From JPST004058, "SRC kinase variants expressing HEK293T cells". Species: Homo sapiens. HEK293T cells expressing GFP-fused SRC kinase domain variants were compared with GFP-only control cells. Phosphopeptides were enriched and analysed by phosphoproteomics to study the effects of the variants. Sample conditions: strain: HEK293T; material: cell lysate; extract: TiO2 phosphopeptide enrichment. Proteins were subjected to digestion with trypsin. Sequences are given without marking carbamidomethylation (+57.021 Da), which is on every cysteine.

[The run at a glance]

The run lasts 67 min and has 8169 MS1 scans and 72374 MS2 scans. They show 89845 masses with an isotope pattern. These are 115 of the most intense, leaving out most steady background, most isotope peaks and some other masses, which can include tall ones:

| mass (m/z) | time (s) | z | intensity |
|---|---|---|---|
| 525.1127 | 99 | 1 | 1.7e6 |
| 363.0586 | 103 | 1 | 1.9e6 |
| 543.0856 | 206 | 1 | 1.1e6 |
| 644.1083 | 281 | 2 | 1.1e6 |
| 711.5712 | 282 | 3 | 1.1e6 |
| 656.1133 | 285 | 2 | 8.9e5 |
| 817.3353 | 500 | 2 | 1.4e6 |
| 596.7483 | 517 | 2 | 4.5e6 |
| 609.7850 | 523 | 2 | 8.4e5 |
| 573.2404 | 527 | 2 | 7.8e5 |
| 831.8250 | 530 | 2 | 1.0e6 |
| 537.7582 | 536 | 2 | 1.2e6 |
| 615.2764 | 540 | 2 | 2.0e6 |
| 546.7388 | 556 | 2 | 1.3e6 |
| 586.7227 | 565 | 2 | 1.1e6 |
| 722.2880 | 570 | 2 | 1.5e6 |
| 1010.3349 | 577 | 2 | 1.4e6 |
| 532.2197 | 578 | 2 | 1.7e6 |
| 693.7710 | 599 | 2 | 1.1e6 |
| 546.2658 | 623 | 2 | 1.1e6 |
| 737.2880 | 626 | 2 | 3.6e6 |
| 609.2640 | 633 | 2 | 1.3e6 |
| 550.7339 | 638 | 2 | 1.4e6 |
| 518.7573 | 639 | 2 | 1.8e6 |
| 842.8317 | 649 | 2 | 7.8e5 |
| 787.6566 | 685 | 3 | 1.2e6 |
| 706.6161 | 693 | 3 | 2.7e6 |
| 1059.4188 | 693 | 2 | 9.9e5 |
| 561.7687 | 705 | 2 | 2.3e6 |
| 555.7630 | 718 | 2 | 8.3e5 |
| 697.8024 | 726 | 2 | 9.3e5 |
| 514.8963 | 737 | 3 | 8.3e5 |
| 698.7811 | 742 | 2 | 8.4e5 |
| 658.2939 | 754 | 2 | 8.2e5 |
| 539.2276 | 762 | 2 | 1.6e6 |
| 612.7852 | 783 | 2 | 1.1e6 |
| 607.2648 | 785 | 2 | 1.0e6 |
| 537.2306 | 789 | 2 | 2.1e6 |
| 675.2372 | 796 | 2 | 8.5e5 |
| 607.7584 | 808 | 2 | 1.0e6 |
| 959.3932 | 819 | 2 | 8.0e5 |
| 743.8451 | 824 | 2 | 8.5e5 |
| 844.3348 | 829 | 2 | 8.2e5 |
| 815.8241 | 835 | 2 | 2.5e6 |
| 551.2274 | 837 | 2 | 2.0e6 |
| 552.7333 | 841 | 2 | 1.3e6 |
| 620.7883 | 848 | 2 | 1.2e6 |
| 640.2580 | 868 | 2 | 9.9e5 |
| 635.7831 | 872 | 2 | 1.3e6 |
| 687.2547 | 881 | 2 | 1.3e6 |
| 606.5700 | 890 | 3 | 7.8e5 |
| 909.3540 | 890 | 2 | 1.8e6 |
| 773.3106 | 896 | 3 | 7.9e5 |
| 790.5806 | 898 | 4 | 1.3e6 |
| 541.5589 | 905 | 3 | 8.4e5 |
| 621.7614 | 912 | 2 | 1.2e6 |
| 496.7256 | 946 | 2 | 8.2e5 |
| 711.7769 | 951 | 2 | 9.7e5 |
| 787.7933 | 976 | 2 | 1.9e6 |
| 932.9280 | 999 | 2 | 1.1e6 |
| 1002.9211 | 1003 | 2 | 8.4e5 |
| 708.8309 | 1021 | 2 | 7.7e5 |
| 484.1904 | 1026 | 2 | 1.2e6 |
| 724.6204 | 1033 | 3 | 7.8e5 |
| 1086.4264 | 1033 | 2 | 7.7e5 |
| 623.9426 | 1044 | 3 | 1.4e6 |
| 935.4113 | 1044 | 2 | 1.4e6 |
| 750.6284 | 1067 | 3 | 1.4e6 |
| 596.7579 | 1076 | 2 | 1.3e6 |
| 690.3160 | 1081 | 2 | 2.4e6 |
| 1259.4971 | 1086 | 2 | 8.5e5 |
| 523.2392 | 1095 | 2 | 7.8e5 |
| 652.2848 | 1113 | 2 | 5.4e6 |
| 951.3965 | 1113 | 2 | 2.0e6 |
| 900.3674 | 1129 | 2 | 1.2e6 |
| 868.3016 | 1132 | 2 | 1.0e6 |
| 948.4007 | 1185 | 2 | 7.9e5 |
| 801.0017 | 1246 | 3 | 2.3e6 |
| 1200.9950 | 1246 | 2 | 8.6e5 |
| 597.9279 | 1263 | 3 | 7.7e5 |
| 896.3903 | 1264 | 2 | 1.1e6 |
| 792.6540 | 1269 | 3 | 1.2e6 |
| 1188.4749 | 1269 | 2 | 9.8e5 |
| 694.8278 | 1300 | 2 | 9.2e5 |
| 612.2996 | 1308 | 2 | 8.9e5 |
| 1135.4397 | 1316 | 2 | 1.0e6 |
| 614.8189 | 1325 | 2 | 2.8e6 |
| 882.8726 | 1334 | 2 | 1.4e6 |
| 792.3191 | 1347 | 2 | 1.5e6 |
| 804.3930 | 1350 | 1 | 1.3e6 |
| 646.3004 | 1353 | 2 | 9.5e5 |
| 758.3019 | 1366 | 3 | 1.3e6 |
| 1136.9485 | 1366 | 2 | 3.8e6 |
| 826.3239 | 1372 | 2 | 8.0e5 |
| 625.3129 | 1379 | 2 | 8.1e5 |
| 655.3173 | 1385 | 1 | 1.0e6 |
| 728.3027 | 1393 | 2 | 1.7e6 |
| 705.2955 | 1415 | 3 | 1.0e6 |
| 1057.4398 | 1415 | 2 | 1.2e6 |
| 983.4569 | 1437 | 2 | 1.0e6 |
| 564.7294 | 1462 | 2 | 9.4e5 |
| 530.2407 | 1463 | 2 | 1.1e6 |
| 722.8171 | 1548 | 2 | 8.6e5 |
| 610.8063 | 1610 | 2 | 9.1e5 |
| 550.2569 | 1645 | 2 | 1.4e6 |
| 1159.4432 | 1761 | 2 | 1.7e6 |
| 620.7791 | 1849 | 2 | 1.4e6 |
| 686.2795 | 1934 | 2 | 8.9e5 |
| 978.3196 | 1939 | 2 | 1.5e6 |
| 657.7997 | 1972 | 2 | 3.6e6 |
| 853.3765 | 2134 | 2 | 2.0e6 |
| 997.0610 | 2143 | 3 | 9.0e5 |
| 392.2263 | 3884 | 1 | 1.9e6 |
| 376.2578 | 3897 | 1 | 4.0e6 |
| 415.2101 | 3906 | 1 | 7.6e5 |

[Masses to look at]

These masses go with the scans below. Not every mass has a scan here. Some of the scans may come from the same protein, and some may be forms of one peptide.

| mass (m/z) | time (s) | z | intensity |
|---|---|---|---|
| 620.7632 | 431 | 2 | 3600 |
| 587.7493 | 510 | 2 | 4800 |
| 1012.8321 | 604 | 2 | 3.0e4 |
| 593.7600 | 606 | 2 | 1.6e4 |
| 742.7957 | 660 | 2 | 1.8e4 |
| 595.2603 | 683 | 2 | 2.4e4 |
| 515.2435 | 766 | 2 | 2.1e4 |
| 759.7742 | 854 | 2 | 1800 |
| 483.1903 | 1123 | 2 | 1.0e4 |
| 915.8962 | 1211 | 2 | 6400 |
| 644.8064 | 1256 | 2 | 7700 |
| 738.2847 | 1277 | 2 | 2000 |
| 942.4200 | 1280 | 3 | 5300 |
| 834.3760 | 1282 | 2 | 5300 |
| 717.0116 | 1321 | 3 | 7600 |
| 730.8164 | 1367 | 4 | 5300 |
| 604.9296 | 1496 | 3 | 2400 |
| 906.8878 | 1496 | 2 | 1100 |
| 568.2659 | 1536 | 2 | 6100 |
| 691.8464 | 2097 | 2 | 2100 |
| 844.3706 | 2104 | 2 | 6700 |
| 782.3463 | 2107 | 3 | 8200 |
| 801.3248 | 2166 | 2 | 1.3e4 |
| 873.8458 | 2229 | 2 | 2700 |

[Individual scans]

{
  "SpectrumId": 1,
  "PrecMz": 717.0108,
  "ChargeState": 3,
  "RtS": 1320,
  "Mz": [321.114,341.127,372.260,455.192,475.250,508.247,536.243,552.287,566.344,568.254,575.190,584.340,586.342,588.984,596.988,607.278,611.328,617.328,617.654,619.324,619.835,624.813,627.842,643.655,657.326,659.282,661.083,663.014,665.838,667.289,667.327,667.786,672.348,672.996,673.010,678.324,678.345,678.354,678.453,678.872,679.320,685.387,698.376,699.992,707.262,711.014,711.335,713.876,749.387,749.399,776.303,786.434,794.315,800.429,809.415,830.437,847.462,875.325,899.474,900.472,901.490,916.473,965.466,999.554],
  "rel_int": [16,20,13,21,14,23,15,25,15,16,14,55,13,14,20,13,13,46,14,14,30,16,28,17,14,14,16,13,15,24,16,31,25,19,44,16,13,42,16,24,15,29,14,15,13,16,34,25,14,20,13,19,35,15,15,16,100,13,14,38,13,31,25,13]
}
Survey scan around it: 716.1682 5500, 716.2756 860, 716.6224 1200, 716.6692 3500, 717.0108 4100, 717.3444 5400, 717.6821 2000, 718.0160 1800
Call: NSSS(+79.97)PVAATPASVNTTPDKPK, 0.70; or NS(+79.97)SSPVAATPASVNTTPDKPK, 0.20; or NSS(+79.97)SPVAATPASVNTTPDKPK, 0.10
Protein: Transcription factor HES-1 (HES1, Q14469)
Annotation (top candidate): 372.260 = y3, 455.192 = b5-H3PO4, 584.340 = y5, 619.324 = y12-NH3²⁺, 627.842 = y12²⁺, 678.354 = y13²⁺, 685.387 = y6, 711.014 = prec-H2O³⁺, 711.335 = prec-NH3³⁺, 713.876 = y14²⁺, 749.399 = y15²⁺, 776.303 = b8-H2O, 786.434 = y7, 794.315 = b8, 847.462 = y17²⁺, 900.472 = y8, 965.466 = b11-H3PO4, 999.554 = y9

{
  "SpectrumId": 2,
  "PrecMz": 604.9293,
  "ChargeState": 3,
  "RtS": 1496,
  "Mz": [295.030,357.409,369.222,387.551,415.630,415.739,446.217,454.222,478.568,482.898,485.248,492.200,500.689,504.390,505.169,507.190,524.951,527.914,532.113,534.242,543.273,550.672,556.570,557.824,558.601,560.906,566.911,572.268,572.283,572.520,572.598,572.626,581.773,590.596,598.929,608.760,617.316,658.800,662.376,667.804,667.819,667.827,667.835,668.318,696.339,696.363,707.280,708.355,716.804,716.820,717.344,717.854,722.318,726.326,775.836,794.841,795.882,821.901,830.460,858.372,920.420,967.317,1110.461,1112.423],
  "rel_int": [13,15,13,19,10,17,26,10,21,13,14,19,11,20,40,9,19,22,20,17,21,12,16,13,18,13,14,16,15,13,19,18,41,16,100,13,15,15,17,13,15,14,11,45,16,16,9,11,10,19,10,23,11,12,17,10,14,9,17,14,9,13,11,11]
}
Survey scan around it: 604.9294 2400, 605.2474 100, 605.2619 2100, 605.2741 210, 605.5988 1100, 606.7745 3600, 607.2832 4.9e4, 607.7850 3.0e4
Call: S(+79.97)PDVTAGCDPAGVHPPR, 0.98
Protein: RNA cytosine C(5)-methyltransferase NSUN2 (NSUN2, Q08J23)
Annotation: 369.222 = y3, 415.739 = y8²⁺, 478.568 = y14³⁺, 572.268 = prec-H3PO4³⁺, 572.598 = prec-H3PO4³⁺ isotope, 581.773 = y11²⁺, 598.929 = prec-H2O³⁺, 658.800 = y13-H2O²⁺, 662.376 = y6, 667.819 = y13²⁺, 708.355 = y14-H2O²⁺, 717.344 = y14²⁺, 722.318 = b15-H3PO4²⁺, 830.460 = y8, 1110.461 = b12-H3PO4

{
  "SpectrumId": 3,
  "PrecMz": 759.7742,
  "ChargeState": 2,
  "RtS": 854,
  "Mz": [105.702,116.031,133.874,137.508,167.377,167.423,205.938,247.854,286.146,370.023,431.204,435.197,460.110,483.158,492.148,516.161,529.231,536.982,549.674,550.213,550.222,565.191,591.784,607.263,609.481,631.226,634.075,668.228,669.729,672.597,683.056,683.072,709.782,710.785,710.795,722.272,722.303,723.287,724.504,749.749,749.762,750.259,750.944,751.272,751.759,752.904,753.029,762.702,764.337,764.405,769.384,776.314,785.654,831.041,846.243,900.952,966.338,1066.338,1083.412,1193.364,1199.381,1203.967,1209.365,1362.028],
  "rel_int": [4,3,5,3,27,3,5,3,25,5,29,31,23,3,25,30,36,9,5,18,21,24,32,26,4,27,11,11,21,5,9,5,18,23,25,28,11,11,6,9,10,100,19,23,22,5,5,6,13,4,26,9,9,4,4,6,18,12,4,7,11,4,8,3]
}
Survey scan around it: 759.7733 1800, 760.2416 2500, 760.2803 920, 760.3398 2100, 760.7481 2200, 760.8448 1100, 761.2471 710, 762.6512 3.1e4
Call: YRDDGDEDY(+79.97)YK, 0.95
Protein: DNA excision repair protein ERCC-6 (ERCC6, Q03468)
Annotation: 435.197 = b3, 550.222 = b4, 668.228 = y4, 669.729 = y10-NH3²⁺, 710.785 = prec-H3PO4²⁺, 722.272 = b6, 966.338 = b8, 1066.338 = y8-H2O, 1199.381 = y9, 1209.365 = b9

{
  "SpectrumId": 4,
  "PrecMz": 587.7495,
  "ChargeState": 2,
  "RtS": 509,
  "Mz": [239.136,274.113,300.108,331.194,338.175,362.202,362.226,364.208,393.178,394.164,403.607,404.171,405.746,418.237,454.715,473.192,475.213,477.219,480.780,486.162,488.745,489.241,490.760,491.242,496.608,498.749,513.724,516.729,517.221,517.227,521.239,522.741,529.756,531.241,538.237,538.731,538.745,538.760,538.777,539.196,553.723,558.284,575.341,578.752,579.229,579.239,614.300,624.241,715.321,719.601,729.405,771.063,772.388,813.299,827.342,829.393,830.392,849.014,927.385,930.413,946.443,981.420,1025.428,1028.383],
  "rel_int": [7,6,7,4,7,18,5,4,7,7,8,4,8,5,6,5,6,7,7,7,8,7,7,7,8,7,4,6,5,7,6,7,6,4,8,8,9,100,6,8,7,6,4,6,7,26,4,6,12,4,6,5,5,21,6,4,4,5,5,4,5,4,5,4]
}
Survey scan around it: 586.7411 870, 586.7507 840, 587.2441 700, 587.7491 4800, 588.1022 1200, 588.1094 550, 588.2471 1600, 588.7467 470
Call: CRSS(+79.97)LESQK, 0.90; or CRS(+79.97)SLESQK, 0.10
Protein: Isoform 3 of Ligand-dependent corepressor (LCOR, Q96JN0-3)
Annotation (top candidate): 300.108 = b2-NH3, 362.202 = y3, 404.171 = b3, 473.192 = b4-H3PO4, 491.242 = y4, 538.760 = prec-H3PO4²⁺, 578.752 = prec-H2O²⁺, 579.239 = prec-NH3²⁺, 715.321 = b6-H3PO4, 813.299 = b6, 930.413 = b8-H3PO4, 1028.383 = b8

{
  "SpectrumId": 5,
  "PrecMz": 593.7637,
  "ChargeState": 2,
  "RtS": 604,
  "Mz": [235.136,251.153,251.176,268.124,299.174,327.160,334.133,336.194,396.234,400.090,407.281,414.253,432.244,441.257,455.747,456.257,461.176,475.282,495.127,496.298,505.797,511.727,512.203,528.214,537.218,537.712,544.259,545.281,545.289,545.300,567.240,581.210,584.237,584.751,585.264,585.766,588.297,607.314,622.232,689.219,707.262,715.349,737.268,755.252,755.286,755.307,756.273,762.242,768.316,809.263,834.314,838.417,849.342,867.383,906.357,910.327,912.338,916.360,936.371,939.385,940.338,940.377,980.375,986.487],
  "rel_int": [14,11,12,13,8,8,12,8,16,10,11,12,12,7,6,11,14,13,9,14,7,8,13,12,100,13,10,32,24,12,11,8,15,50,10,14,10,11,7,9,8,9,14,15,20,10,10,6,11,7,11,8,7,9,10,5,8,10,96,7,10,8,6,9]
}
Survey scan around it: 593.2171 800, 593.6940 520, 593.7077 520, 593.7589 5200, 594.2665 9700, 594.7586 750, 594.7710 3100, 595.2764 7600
Call: LHSY(+79.97)SSPSTK, 0.98
Protein: RNA-binding protein 15 (RBM15, Q96T37)
Annotation: 251.153 = b2, 432.244 = y4, 461.176 = b8-H2O²⁺, 528.214 = y9-H2O²⁺, 537.218 = y9²⁺, 581.210 = b4, 584.751 = prec-H2O²⁺, 588.297 = y6-H2O, 737.268 = b6-H2O, 755.286 = b6, 834.314 = b7-H2O, 849.342 = y7, 936.371 = y8

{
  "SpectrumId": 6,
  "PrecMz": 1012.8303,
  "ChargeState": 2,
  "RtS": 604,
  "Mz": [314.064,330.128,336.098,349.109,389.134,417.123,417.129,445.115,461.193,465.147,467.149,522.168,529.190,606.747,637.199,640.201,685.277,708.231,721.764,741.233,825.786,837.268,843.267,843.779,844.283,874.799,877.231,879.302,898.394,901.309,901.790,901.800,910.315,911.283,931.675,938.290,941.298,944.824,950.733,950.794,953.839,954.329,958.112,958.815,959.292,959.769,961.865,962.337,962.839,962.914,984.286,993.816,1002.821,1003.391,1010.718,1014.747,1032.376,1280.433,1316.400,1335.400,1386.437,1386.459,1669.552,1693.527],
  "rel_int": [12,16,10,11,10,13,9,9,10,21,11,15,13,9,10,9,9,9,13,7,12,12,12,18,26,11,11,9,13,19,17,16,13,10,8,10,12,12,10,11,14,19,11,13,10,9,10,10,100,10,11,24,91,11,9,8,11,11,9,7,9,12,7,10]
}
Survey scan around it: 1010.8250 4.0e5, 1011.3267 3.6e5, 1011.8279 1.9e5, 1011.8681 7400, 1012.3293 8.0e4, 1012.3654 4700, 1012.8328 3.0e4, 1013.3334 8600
Call: GNFCCEWCSY(+79.97)QT(+79.97)PR, 0.20; or GNFCCEWCS(+79.97)Y(+79.97)QTPR, 0.20; or GNFCCEWCS(+79.97)YQT(+79.97)PR, 0.20
Protein: Zinc finger protein 462 (ZNF462, Q96JM2), if the peptide is right
Annotation (top candidate): 954.329 = b7, 1386.459 = y9

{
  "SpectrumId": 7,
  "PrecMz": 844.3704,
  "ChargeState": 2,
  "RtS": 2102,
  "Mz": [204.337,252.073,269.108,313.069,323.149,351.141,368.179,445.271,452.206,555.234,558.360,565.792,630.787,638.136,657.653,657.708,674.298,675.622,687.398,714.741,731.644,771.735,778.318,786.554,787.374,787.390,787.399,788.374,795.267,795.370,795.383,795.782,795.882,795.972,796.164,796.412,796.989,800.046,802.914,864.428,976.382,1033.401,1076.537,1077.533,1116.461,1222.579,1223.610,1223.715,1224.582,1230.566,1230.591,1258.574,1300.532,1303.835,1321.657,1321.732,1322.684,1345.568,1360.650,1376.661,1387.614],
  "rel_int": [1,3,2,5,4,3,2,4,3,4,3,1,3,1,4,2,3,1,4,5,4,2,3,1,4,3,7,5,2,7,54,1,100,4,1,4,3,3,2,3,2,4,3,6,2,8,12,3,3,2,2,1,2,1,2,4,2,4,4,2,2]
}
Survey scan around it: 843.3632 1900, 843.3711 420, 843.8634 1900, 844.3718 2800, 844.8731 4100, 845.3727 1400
Call: unknown

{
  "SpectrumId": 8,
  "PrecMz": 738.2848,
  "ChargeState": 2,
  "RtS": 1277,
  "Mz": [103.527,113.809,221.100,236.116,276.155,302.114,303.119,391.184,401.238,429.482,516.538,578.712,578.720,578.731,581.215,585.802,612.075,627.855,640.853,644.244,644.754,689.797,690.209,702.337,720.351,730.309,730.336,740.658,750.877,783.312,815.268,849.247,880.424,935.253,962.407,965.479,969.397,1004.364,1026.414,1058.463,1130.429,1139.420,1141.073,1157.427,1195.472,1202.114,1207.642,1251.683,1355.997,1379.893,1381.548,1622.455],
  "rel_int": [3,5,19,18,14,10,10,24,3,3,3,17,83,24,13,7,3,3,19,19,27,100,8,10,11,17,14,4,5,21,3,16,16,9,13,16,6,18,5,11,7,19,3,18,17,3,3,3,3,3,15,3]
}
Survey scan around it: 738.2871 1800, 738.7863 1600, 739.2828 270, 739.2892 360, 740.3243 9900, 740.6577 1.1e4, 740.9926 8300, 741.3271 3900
Call: TSMPS(+79.97)GDESIDEK, 0.75; or TSMPSGDES(+79.97)IDEK, 0.15
Protein: DNA excision repair protein ERCC-6 (ERCC6, Q03468)
Annotation (top candidate): 276.155 = y2, 302.114 = b3-H2O, 391.184 = y3, 578.720 = y10²⁺, 644.244 = y11²⁺, 702.337 = y6-H2O, 720.351 = y6, 1058.463 = y10-H3PO4, 1139.420 = y10-NH3

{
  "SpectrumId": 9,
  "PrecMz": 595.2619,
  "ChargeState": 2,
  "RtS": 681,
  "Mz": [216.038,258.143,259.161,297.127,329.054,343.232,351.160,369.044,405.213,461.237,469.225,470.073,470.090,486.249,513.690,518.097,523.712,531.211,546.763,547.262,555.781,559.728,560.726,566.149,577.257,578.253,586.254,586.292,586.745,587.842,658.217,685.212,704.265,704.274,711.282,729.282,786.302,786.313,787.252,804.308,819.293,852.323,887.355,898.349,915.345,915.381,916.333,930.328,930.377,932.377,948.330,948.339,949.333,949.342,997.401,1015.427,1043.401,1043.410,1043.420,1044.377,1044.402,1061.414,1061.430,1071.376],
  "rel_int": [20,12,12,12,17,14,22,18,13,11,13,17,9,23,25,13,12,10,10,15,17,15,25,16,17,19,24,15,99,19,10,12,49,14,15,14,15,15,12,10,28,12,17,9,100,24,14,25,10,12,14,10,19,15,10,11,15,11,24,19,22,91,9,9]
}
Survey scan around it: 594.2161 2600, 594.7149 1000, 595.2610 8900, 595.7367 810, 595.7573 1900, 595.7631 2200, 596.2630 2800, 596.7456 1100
Call: KLEDY(+79.97)GEQK, 0.99
Protein: DNA polymerase epsilon catalytic subunit A (POLE, Q07864)
Annotation: 258.143 = y2-NH3, 343.232 = a3, 461.237 = y4, 469.225 = b4-NH3, 486.249 = b4, 513.690 = b8-NH3²⁺, 531.211 = y8²⁺, 586.254 = prec-H2O²⁺, 586.745 = prec-NH3²⁺, 704.265 = y5, 711.282 = b5-H2O, 729.282 = b5, 786.302 = b6, 819.293 = y6, 887.355 = a7, 915.345 = b7, 930.328 = y7-H2O, 948.339 = y7, 1043.410 = b8, 1044.402 = y8-NH3, 1061.414 = y8

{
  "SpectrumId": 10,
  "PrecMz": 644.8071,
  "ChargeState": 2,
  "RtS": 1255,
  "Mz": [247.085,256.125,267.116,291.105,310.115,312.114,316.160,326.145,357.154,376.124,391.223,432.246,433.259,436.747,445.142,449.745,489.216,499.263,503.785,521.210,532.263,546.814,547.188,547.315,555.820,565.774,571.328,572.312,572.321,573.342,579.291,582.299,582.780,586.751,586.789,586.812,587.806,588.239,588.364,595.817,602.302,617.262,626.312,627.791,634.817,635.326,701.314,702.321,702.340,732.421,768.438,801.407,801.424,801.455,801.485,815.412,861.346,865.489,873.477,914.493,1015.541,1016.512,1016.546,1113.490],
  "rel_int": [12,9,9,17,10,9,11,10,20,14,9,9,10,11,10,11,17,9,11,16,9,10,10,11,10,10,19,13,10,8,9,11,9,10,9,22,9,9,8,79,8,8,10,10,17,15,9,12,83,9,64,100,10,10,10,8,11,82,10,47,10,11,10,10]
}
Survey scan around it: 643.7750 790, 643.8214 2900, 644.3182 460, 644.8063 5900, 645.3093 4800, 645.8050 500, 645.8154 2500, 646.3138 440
Call: GQGT(+79.97)PPSGPGVVR, 0.90
Protein: Histone-lysine N-methyltransferase 2B (KMT2B, Q9UMN6)
Annotation: 326.145 = b4-H3PO4, 376.124 = internal-T(+79.97)PP, 595.817 = prec-H3PO4²⁺, 768.438 = y8, 865.489 = y9, 1016.512 = b12-H3PO4

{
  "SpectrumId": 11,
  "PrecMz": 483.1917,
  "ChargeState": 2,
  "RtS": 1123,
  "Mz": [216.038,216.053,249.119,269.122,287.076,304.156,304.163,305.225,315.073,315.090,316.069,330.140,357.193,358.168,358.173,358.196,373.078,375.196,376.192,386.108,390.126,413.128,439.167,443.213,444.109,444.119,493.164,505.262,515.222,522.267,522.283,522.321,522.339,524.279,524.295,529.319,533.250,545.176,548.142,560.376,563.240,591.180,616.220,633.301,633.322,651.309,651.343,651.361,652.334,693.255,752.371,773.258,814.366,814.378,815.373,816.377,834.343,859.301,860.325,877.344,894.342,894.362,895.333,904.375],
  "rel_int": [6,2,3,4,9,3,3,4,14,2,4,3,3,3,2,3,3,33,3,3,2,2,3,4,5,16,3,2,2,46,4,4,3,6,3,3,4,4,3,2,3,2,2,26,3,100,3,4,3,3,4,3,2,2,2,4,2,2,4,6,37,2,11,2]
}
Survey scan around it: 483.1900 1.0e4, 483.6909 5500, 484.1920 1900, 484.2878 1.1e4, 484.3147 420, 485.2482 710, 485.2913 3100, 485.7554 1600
Call: AY(+79.97)EFAER, 0.99
Protein: Clathrin heavy chain 1 (CLTC, Q00610) (or a close relative)
Annotation: 287.076 = a2, 304.163 = y2, 315.073 = b2, 357.193 = y3-H2O, 358.173 = y3-NH3, 373.078 = internal-Y(+79.97)E, 375.196 = y3, 439.167 = y6-NH3²⁺, 444.119 = b3, 522.267 = y4, 591.180 = b4, 633.301 = y5-H2O, 651.309 = y5, 773.258 = b6-H2O, 894.342 = y6

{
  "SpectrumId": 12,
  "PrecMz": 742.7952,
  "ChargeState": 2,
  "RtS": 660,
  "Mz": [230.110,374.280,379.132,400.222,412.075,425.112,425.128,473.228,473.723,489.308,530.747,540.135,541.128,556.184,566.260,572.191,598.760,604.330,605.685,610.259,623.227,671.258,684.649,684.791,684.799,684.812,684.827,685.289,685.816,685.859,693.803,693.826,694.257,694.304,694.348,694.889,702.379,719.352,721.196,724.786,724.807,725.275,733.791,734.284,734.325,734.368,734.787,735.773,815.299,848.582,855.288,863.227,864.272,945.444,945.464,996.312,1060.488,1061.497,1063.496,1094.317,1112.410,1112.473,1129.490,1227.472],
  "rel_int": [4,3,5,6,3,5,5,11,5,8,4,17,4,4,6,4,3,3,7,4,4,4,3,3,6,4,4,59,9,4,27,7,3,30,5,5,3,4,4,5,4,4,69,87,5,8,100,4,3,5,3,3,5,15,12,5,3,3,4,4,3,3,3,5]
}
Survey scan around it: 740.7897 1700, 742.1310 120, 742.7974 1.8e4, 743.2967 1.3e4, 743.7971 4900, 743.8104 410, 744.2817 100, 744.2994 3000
Call: QES(+79.97)DPEDDDVKK, 0.99
Protein: Pinin (PNN, Q9H307)
Annotation: 230.110 = a2, 374.280 = y3, 412.075 = internal-ES(+79.97)D, 425.112 = b3, 473.228 = y8²⁺, 489.308 = y4, 530.747 = y9²⁺, 540.135 = b4, 604.330 = y5, 671.258 = internal-PEDDDV, 693.803 = prec-H3PO4²⁺, 694.304 = prec-H3PO4²⁺ isotope, 719.352 = y6, 733.791 = prec-H2O²⁺, 734.284 = prec-NH3²⁺, 734.787 = prec-NH3²⁺ isotope, 945.444 = y8, 1060.488 = y9, 1061.497 = y9 isotope, 1112.410 = b10-H3PO4, 1129.490 = y10-H3PO4, 1227.472 = y10

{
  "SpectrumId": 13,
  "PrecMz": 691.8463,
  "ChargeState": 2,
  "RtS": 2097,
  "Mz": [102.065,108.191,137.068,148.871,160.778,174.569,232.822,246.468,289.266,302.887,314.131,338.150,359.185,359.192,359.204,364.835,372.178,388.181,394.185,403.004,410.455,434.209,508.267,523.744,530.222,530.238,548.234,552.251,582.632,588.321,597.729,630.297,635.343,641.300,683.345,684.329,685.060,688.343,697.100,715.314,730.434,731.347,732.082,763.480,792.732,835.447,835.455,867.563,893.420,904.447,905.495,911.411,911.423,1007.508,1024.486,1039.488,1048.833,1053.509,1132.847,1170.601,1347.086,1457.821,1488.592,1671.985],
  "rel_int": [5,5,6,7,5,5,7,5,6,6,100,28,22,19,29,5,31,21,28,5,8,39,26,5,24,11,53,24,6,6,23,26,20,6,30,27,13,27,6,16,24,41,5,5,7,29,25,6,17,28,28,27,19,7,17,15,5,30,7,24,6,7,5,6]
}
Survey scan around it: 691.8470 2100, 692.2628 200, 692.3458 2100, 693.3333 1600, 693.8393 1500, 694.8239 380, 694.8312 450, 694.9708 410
Call: none found

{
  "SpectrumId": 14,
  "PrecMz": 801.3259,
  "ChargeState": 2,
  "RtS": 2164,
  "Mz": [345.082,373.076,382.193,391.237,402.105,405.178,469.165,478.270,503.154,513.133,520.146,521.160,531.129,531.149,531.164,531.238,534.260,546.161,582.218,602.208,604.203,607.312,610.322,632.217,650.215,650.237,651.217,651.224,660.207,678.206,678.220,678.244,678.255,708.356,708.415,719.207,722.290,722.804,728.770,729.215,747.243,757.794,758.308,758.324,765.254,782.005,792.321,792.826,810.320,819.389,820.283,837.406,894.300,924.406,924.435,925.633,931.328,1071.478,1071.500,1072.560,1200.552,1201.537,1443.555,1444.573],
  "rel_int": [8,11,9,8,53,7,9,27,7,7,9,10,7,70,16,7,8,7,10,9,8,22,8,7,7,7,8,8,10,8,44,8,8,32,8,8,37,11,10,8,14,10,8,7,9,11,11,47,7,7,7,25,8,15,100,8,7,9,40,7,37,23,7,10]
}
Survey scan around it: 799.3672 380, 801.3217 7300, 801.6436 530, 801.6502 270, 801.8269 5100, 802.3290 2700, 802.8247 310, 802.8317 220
Call: SAY(+79.97)EFSETESMLK, 0.99
Protein: Leukotriene A-4 hydrolase (LTA4H, P09960)
Annotation: 391.237 = y3, 402.105 = b3, 478.270 = y4, 503.154 = a4, 513.133 = b4-H2O, 520.146 = internal-Y(+79.97)EF, 531.149 = b4, 607.312 = y5, 660.207 = b5-H2O, 678.220 = b5, 708.356 = y6, 722.290 = y11²⁺, 747.243 = b6-H2O, 765.254 = b6, 792.321 = prec-H2O²⁺, 792.826 = prec-NH3²⁺, 819.389 = y7-H2O, 837.406 = y7, 894.300 = b7, 924.435 = y8, 1071.500 = y9, 1200.552 = y10, 1443.555 = y11

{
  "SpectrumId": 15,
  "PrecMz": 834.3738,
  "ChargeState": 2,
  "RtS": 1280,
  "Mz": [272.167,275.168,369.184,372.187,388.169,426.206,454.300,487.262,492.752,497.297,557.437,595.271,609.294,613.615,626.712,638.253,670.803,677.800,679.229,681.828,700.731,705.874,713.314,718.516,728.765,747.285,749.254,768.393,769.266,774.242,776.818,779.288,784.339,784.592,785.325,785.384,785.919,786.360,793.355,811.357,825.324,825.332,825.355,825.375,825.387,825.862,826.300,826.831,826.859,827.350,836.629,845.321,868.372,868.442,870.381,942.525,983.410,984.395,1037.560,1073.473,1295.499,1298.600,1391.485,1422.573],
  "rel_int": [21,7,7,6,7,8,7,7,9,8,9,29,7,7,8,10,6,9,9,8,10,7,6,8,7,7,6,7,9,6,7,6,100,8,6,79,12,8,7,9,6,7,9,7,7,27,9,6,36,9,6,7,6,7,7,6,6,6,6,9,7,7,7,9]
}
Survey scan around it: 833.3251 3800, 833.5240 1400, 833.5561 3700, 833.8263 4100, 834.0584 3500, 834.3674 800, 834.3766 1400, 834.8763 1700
Call: SLDGAAAVDSADRS(+79.97)PR, 0.70
Protein: Protein 4.1 (EPB41, P11171), if the peptide is right
Annotation: 272.167 = y2, 426.206 = b5-H2O, 492.752 = y9-H3PO4²⁺, 497.297 = y4-H3PO4, 595.271 = y4, 785.384 = prec-H3PO4²⁺, 825.375 = prec-H2O²⁺, 825.862 = prec-NH3²⁺, 868.372 = y7, 983.410 = y8, 1073.473 = b12, 1298.600 = b14-H3PO4

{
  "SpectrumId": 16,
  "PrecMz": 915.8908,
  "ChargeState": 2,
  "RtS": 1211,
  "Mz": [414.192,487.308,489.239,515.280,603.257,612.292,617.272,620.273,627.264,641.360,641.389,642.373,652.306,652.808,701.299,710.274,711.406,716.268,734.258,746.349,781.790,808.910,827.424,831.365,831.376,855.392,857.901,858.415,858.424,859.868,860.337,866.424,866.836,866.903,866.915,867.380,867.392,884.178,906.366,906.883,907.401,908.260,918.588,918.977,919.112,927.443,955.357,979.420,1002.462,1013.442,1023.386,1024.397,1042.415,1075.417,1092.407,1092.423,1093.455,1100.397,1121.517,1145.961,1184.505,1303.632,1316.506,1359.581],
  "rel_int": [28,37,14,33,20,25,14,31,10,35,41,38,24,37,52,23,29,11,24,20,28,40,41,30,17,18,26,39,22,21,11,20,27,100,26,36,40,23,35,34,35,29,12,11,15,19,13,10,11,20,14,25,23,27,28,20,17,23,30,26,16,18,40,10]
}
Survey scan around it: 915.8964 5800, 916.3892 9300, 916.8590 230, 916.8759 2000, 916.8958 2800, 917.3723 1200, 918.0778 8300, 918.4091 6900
Call: VTNDIS(+79.97)PESS(+79.97)PGVGRR, 0.80
Protein: Pericentriolar material 1 protein (PCM1, Q15154), if the peptide is right
Annotation: 487.308 = y4, 612.292 = b6-H3PO4, 641.389 = y6, 652.306 = y12-H3PO4²⁺, 652.808 = y12-H3PO4²⁺ isotope, 701.299 = y12²⁺, 710.274 = b6, 866.903 = prec-H3PO4²⁺, 906.883 = prec-H2O²⁺, 1023.386 = b9, 1092.423 = b10-H3PO4, 1121.517 = y10, 1303.632 = y12-H3PO4

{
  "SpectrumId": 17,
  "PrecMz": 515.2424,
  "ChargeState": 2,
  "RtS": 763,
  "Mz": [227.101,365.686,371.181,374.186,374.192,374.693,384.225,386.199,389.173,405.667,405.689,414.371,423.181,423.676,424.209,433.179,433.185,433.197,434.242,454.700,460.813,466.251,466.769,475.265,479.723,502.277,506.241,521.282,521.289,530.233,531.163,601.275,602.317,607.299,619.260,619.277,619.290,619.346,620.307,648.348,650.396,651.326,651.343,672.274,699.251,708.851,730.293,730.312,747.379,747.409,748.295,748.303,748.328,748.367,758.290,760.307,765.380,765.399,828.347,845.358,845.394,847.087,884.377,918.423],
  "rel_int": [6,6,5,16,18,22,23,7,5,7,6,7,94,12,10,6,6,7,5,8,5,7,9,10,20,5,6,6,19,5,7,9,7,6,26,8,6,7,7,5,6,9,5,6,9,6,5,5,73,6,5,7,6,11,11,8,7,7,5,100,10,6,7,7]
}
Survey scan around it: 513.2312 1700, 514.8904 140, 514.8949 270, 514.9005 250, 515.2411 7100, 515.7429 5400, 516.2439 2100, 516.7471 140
Call: ALPEHS(+79.97)PAK, 0.99
Protein: MAPK-interacting and spindle-stabilizing protein-like (MAPK1IP1L, Q8NDC0)
Annotation: 227.101 = internal-PE, 374.192 = y7-H3PO4²⁺, 384.225 = y4-H3PO4, 423.181 = y7²⁺, 433.185 = b8-H2O²⁺, 466.251 = prec-H3PO4²⁺, 479.723 = y8²⁺, 506.241 = prec-H2O²⁺, 521.282 = y5-H3PO4, 531.163 = internal-PEHS(+79.97), 619.260 = y5, 699.251 = internal-PEHS(+79.97)PA, 730.293 = y6-H2O, 747.379 = y7-H3PO4, 748.303 = y6, 845.358 = y7

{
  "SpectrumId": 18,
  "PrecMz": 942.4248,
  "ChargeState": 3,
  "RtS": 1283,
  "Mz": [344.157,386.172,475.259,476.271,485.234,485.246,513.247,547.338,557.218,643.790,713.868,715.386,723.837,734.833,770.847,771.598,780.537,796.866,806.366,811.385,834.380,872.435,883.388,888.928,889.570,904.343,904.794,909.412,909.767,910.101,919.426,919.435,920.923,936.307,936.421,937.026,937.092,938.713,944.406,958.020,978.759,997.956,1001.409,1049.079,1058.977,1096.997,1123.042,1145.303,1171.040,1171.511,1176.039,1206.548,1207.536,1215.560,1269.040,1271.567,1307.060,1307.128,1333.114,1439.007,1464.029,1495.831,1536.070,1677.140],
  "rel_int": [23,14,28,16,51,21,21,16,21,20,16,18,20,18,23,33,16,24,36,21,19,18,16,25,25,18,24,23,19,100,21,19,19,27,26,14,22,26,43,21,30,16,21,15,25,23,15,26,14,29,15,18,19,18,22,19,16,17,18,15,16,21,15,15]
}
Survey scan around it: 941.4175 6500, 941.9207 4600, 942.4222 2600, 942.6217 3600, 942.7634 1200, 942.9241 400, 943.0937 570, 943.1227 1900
Call: VNEAAPEKPQDDSGTAGGISS(+79.97)TSASVNR, 0.30; or VNEAAPEKPQDDSGTAGGIS(+79.97)STSASVNR, 0.20; or VNEAAPEKPQDDSGTAGGISSTS(+79.97)ASVNR, 0.15; or VNEAAPEKPQDDSGTAGGISST(+79.97)SASVNR, 0.15
Protein: E3 ubiquitin-protein ligase UBR4 (UBR4, Q5T4S7)
Annotation (top candidate): 475.259 = y4, 485.234 = b5, 643.790 = y13²⁺, 796.866 = b16-H2O²⁺, 834.380 = b17²⁺, 909.767 = prec-H3PO4³⁺, 919.435 = b19²⁺, 936.421 = prec-H2O³⁺, 1171.040 = y23²⁺, 1206.548 = y24²⁺, 1215.560 = y12, 1269.040 = b26²⁺

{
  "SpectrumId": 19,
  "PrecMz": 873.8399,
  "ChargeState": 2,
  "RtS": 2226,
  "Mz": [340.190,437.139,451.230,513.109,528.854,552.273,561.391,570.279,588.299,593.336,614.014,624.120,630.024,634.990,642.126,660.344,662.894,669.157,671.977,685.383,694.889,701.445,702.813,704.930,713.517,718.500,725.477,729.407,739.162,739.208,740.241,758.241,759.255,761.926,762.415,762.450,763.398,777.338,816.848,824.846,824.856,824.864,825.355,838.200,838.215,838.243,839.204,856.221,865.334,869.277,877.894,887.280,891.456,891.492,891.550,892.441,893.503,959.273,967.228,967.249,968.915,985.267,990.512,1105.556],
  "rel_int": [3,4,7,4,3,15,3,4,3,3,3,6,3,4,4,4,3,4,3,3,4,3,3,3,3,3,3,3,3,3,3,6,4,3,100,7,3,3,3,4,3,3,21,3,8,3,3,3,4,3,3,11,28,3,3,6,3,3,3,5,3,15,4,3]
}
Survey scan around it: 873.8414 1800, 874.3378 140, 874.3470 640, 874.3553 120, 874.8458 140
Call: EDS(+79.97)DDDVEPITEFR, 0.99
Protein: Methylosome subunit pICln (CLNS1A, P54105)
Annotation: 451.230 = y3, 552.273 = y4, 588.299 = internal-PITEF, 624.120 = b5-H2O, 642.126 = b5, 702.813 = y12-H3PO4²⁺, 758.241 = b7-H3PO4, 762.415 = y6, 824.856 = prec-H3PO4²⁺, 838.215 = b7-H2O, 856.221 = b7, 865.334 = prec-NH3²⁺, 887.280 = b8-H3PO4, 891.456 = y7, 967.249 = b8-H2O, 985.267 = b8, 990.512 = y8, 1105.556 = y9

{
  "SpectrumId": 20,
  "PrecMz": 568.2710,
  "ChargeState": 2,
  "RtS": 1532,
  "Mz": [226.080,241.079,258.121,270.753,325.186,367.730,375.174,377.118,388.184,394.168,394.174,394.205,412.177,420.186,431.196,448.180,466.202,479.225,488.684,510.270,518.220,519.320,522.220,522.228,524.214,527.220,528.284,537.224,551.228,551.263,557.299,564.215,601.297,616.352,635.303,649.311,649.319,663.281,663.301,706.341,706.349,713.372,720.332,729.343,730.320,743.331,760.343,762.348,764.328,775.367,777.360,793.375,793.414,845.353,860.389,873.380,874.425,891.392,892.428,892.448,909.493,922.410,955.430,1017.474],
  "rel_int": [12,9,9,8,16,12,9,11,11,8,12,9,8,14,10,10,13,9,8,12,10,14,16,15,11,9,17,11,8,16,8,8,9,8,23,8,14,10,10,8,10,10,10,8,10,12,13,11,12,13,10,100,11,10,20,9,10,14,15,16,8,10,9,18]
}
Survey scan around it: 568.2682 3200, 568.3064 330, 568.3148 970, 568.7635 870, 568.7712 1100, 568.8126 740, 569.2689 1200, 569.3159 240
Call: ENVSALDMEK, 0.99
Protein: Pinin (PNN, Q9H307)
Annotation: 226.080 = b2-H2O, 388.184 = y7-H2O²⁺, 412.177 = b4-H2O, 431.196 = internal-ALDM, 522.220 = y4, 635.303 = y5, 706.341 = y6, 729.343 = b7, 775.367 = y7-H2O, 793.375 = y7, 860.389 = b8, 874.425 = y8-H2O, 892.448 = y8

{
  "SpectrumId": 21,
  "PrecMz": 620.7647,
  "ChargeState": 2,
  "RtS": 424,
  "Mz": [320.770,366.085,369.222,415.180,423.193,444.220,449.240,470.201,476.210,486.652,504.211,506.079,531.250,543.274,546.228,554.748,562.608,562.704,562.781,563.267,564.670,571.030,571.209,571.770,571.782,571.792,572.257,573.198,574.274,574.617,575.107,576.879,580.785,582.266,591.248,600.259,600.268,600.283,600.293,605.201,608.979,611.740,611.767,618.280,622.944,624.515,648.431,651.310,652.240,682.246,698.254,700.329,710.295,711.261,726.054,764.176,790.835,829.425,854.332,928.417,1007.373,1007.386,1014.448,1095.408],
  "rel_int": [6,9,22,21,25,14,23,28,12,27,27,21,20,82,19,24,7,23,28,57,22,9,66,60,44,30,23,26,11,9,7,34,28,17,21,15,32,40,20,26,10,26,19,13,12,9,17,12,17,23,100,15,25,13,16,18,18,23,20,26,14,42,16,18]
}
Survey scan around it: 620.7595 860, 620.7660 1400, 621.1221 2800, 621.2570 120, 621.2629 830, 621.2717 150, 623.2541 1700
Call: RTEGSS(+79.97)PPDSK, 0.95
Protein: Isoform 3 of Ligand-dependent corepressor (LCOR, Q96JN0-3)
Annotation: 444.220 = b4, 531.250 = b5, 543.274 = y5, 571.770 = prec-H3PO4²⁺, 600.268 = b6-H3PO4, 611.767 = prec-H2O²⁺, 698.254 = b6, 854.332 = y8, 1007.386 = b9

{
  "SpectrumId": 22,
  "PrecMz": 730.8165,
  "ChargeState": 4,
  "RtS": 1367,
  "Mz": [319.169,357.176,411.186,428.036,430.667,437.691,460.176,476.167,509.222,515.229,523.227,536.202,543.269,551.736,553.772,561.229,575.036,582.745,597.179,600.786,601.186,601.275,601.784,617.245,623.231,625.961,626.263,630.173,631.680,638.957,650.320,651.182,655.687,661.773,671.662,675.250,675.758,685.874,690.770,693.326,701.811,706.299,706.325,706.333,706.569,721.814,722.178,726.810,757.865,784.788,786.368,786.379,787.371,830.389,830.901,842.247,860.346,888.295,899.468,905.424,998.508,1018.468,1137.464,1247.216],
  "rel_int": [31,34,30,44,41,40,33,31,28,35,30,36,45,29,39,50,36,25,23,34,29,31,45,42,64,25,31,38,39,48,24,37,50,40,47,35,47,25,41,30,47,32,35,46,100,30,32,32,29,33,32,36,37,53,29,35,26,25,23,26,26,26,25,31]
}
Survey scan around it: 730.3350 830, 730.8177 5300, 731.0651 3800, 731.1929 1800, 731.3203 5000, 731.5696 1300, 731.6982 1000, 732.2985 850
Call: TS(+79.97)PADHGGSVGSESGGSAVDSVAGEHSVSGR, 0.45; or TSPADHGGS(+79.97)VGSESGGSAVDSVAGEHSVSGR, 0.20; or T(+79.97)SPADHGGSVGSESGGSAVDSVAGEHSVSGR, 0.15; or TSPADHGGSVGS(+79.97)ESGGSAVDSVAGEHSVSGR, 0.05
Protein: E3 ubiquitin-protein ligase UBR4 (UBR4, Q5T4S7)
Annotation (top candidate): 319.169 = y3, 543.269 = y11²⁺, 582.745 = b13-H3PO4²⁺, 600.786 = y12²⁺, 626.263 = b14-H3PO4²⁺, 650.320 = y13²⁺, 675.250 = b14²⁺, 675.758 = b14²⁺ isotope, 706.325 = prec-H3PO4⁴⁺, 706.569 = prec-H3PO4⁴⁺ isotope, 726.810 = b17-H3PO4²⁺, 757.865 = y16²⁺, 786.379 = y17²⁺, 998.508 = y10

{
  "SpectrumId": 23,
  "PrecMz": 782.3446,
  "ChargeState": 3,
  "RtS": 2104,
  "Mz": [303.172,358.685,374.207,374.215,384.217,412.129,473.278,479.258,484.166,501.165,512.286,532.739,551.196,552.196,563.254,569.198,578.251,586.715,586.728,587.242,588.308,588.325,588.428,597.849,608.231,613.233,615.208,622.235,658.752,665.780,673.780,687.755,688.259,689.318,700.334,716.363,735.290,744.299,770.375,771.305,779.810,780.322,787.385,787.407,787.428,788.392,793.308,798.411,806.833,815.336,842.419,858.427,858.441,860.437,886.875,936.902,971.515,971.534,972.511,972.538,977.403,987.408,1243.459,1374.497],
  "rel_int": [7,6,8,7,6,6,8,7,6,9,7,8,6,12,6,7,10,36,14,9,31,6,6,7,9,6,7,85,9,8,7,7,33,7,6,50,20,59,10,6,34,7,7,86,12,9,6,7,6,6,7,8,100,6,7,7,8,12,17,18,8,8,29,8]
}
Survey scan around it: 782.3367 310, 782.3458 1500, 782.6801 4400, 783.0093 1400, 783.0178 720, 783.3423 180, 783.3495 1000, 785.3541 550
Call: ADRDESSPY(+79.97)AAMLAAQDVAQR, 0.95
Protein: Small ribosomal subunit protein uS11 (RPS14, P62263)
Annotation: 303.172 = y2, 358.685 = y6²⁺, 374.215 = y3, 412.129 = internal-PY(+79.97)A, 473.278 = y4, 551.196 = b9²⁺, 586.715 = b10²⁺, 587.242 = b5, 588.308 = y5, 613.233 = b11-H2O²⁺, 622.235 = b11²⁺, 687.755 = b12²⁺, 716.363 = y6, 735.290 = b13-H2O²⁺, 744.299 = b13²⁺, 770.375 = y7-NH3, 771.305 = b14-NH3²⁺, 779.810 = b14²⁺, 787.407 = y7, 806.833 = b15-NH3²⁺, 815.336 = b15²⁺, 858.441 = y8, 971.534 = y9, 977.403 = b18-H2O²⁺, 1243.459 = b11, 1374.497 = b12

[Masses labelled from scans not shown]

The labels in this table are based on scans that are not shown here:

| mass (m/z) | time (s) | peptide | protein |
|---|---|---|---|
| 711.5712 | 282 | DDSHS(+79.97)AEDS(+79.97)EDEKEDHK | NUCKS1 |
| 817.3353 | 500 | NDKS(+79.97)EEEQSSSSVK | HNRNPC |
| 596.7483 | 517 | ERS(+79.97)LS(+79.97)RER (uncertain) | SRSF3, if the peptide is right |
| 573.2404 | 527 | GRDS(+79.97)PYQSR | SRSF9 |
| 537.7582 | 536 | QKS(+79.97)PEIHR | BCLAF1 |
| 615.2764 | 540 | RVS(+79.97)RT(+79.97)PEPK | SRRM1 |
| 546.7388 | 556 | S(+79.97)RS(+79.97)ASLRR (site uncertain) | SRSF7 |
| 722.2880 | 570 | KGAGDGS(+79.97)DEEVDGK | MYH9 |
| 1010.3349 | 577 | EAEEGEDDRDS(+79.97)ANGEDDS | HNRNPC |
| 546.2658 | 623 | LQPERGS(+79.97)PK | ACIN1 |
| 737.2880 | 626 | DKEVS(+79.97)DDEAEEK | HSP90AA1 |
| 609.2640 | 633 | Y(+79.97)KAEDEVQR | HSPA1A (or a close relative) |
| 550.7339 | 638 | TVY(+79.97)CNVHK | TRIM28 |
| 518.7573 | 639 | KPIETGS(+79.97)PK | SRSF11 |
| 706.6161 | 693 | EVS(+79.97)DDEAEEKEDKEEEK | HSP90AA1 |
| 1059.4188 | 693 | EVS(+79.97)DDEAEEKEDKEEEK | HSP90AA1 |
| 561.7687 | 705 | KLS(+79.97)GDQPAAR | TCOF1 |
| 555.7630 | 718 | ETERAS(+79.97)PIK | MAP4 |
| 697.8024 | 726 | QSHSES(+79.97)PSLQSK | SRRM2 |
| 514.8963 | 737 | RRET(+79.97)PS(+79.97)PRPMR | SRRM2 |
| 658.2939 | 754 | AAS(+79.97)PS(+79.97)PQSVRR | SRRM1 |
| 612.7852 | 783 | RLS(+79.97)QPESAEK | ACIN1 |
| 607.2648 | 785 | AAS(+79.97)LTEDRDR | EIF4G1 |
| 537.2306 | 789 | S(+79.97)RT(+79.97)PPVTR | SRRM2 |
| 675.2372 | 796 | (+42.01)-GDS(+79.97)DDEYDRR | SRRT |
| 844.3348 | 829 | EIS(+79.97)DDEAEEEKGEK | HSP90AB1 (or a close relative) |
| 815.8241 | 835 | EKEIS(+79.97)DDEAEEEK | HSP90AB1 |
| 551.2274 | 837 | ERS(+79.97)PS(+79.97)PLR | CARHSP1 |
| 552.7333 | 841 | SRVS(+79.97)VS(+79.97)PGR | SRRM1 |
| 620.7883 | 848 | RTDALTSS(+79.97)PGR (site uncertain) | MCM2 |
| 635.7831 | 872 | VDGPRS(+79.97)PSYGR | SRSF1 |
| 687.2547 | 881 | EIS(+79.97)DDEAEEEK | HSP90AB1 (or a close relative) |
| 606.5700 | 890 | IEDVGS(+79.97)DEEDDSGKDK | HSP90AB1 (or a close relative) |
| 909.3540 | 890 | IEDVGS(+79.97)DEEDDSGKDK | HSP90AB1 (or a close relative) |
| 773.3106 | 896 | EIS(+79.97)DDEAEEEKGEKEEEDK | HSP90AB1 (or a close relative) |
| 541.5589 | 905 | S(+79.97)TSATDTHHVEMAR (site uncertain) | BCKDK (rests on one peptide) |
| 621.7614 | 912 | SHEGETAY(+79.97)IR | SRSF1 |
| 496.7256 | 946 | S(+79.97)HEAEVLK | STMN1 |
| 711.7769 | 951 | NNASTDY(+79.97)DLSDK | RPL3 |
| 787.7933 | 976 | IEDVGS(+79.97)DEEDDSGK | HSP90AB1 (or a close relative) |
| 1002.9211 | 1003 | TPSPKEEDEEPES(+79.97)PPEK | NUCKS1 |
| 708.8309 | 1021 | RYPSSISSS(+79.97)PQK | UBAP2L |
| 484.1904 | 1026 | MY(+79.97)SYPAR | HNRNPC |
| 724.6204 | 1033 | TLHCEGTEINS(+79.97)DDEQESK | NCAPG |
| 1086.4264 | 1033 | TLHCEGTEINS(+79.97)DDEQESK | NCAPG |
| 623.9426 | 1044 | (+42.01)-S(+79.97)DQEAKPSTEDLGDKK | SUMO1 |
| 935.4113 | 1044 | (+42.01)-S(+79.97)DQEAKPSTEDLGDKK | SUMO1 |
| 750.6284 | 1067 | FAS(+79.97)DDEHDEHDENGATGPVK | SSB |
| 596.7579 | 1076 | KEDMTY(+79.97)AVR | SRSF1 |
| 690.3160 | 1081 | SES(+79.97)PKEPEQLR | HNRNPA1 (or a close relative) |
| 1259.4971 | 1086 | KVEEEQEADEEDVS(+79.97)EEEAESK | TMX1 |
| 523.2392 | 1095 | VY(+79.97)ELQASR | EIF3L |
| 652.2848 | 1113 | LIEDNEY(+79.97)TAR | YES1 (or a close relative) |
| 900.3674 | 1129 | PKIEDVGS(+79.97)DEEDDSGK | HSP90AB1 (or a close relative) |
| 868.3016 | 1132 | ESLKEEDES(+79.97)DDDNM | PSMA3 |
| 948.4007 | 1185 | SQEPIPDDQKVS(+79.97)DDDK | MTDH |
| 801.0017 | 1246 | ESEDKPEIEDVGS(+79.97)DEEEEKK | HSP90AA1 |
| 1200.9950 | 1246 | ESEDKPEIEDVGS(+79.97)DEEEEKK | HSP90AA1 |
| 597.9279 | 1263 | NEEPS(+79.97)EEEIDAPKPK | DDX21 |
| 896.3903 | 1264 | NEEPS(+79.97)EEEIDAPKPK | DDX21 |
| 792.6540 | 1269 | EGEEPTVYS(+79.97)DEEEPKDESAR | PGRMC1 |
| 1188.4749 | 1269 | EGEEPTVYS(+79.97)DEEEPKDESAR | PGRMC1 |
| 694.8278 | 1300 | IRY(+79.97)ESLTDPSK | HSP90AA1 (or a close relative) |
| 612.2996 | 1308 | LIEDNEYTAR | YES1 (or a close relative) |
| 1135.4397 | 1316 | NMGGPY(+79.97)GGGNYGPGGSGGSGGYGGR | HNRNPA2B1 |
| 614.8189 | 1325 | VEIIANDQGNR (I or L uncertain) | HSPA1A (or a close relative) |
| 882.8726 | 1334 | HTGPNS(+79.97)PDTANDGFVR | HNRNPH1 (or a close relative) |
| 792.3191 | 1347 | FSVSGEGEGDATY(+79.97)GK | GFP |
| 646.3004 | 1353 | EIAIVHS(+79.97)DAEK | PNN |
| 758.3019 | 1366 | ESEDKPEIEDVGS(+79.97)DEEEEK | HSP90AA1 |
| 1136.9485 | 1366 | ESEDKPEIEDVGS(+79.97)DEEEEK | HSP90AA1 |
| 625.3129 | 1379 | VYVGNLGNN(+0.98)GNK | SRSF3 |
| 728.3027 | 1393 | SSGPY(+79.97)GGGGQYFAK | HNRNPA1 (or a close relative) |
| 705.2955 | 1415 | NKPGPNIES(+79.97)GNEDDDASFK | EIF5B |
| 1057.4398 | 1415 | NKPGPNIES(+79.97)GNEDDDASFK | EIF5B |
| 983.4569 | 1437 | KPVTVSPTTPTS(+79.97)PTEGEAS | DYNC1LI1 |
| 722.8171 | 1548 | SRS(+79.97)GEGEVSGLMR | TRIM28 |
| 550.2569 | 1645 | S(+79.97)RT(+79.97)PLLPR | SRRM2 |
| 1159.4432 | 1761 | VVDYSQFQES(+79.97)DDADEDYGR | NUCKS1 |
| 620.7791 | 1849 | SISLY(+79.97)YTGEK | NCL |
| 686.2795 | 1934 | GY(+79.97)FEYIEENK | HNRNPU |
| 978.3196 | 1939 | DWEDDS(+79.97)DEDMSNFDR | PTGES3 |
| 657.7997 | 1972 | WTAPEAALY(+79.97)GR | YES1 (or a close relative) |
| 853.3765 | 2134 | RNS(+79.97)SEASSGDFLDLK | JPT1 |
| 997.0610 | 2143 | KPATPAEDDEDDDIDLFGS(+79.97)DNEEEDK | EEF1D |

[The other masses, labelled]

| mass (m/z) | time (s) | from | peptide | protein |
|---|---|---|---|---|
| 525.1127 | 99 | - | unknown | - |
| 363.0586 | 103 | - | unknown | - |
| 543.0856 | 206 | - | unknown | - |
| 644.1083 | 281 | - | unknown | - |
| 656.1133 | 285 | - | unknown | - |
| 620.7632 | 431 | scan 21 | RTEGSS(+79.97)PPDSK | LCOR |
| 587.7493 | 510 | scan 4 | CRSS(+79.97)LESQK (site uncertain) | LCOR |
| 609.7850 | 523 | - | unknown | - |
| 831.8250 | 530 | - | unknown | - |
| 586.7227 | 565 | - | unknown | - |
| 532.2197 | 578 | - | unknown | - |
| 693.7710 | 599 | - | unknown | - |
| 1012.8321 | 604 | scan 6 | GNFCCEWCSY(+79.97)QT(+79.97)PR (only a guess) | ZNF462, if the peptide is right |
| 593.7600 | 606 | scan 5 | LHSY(+79.97)SSPSTK | RBM15 |
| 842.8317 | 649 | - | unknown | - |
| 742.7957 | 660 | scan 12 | QES(+79.97)DPEDDDVKK | PNN |
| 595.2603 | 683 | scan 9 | KLEDY(+79.97)GEQK | POLE |
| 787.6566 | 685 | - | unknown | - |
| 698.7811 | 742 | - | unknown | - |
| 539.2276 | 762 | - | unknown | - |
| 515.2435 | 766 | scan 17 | ALPEHS(+79.97)PAK | MAPK1IP1L |
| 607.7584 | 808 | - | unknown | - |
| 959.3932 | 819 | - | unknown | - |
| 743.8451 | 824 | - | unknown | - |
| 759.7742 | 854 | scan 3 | YRDDGDEDY(+79.97)YK | ERCC6 |
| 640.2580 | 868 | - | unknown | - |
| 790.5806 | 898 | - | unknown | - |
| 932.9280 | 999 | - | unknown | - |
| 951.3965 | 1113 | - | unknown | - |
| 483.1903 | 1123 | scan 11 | AY(+79.97)EFAER | CLTC (or a close relative) |
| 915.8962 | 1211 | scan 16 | VTNDIS(+79.97)PESS(+79.97)PGVGRR (uncertain) | PCM1, if the peptide is right |
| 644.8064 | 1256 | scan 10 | GQGT(+79.97)PPSGPGVVR | KMT2B |
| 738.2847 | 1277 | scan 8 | TSMPS(+79.97)GDESIDEK (site uncertain) | ERCC6 |
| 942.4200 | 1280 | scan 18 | VNEAAPEKPQDDSGTAGGISS(+79.97)TSASVNR (site uncertain) | UBR4 |
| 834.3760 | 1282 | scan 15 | SLDGAAAVDSADRS(+79.97)PR (uncertain) | EPB41, if the peptide is right |
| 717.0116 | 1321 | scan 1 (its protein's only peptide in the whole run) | NSSS(+79.97)PVAATPASVNTTPDKPK (site uncertain) | HES1 (rests on one peptide) |
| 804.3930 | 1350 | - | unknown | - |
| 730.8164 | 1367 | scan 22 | TS(+79.97)PADHGGSVGSESGGSAVDSVAGEHSVSGR (site uncertain) | UBR4 |
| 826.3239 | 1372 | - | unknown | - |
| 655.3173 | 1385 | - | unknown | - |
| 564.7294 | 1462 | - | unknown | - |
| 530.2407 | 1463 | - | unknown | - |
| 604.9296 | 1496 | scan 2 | S(+79.97)PDVTAGCDPAGVHPPR | NSUN2 |
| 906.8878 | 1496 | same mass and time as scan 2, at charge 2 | S(+79.97)PDVTAGCDPAGVHPPR | NSUN2 |
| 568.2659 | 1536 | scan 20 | ENVSALDMEK | PNN |
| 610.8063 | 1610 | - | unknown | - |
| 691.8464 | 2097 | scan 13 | unknown | - |
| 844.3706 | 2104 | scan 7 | unknown | - |
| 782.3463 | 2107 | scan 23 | ADRDESSPY(+79.97)AAMLAAQDVAQR | RPS14 |
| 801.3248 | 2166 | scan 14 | SAY(+79.97)EFSETESMLK | LTA4H |
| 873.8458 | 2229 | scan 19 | EDS(+79.97)DDDVEPITEFR | CLNS1A |
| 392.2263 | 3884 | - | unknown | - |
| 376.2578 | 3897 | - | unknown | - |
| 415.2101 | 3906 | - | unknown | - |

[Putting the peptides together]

- Scans 3 and 8: 2 peptides of DNA excision repair protein ERCC-6 (ERCC6, Q03468). These scans cover residues 452-462 and 1138-1150 of its 1493 residues.
- Scans 4 and 21: 2 peptides of Isoform 3 of Ligand-dependent corepressor (LCOR, Q96JN0-3). These scans cover residues 1158-1166 and 1401-1411 of its 1557 residues.
- Scans 12 and 20: 2 peptides of Pinin (PNN, Q9H307). These scans cover residues 98-109 and 447-456 of its 717 residues.
- Scans 18 and 22: 2 peptides of E3 ubiquitin-protein ligase UBR4 (UBR4, Q5T4S7). These scans cover residues 2884-2914 and 3767-3794 of its 5183 residues.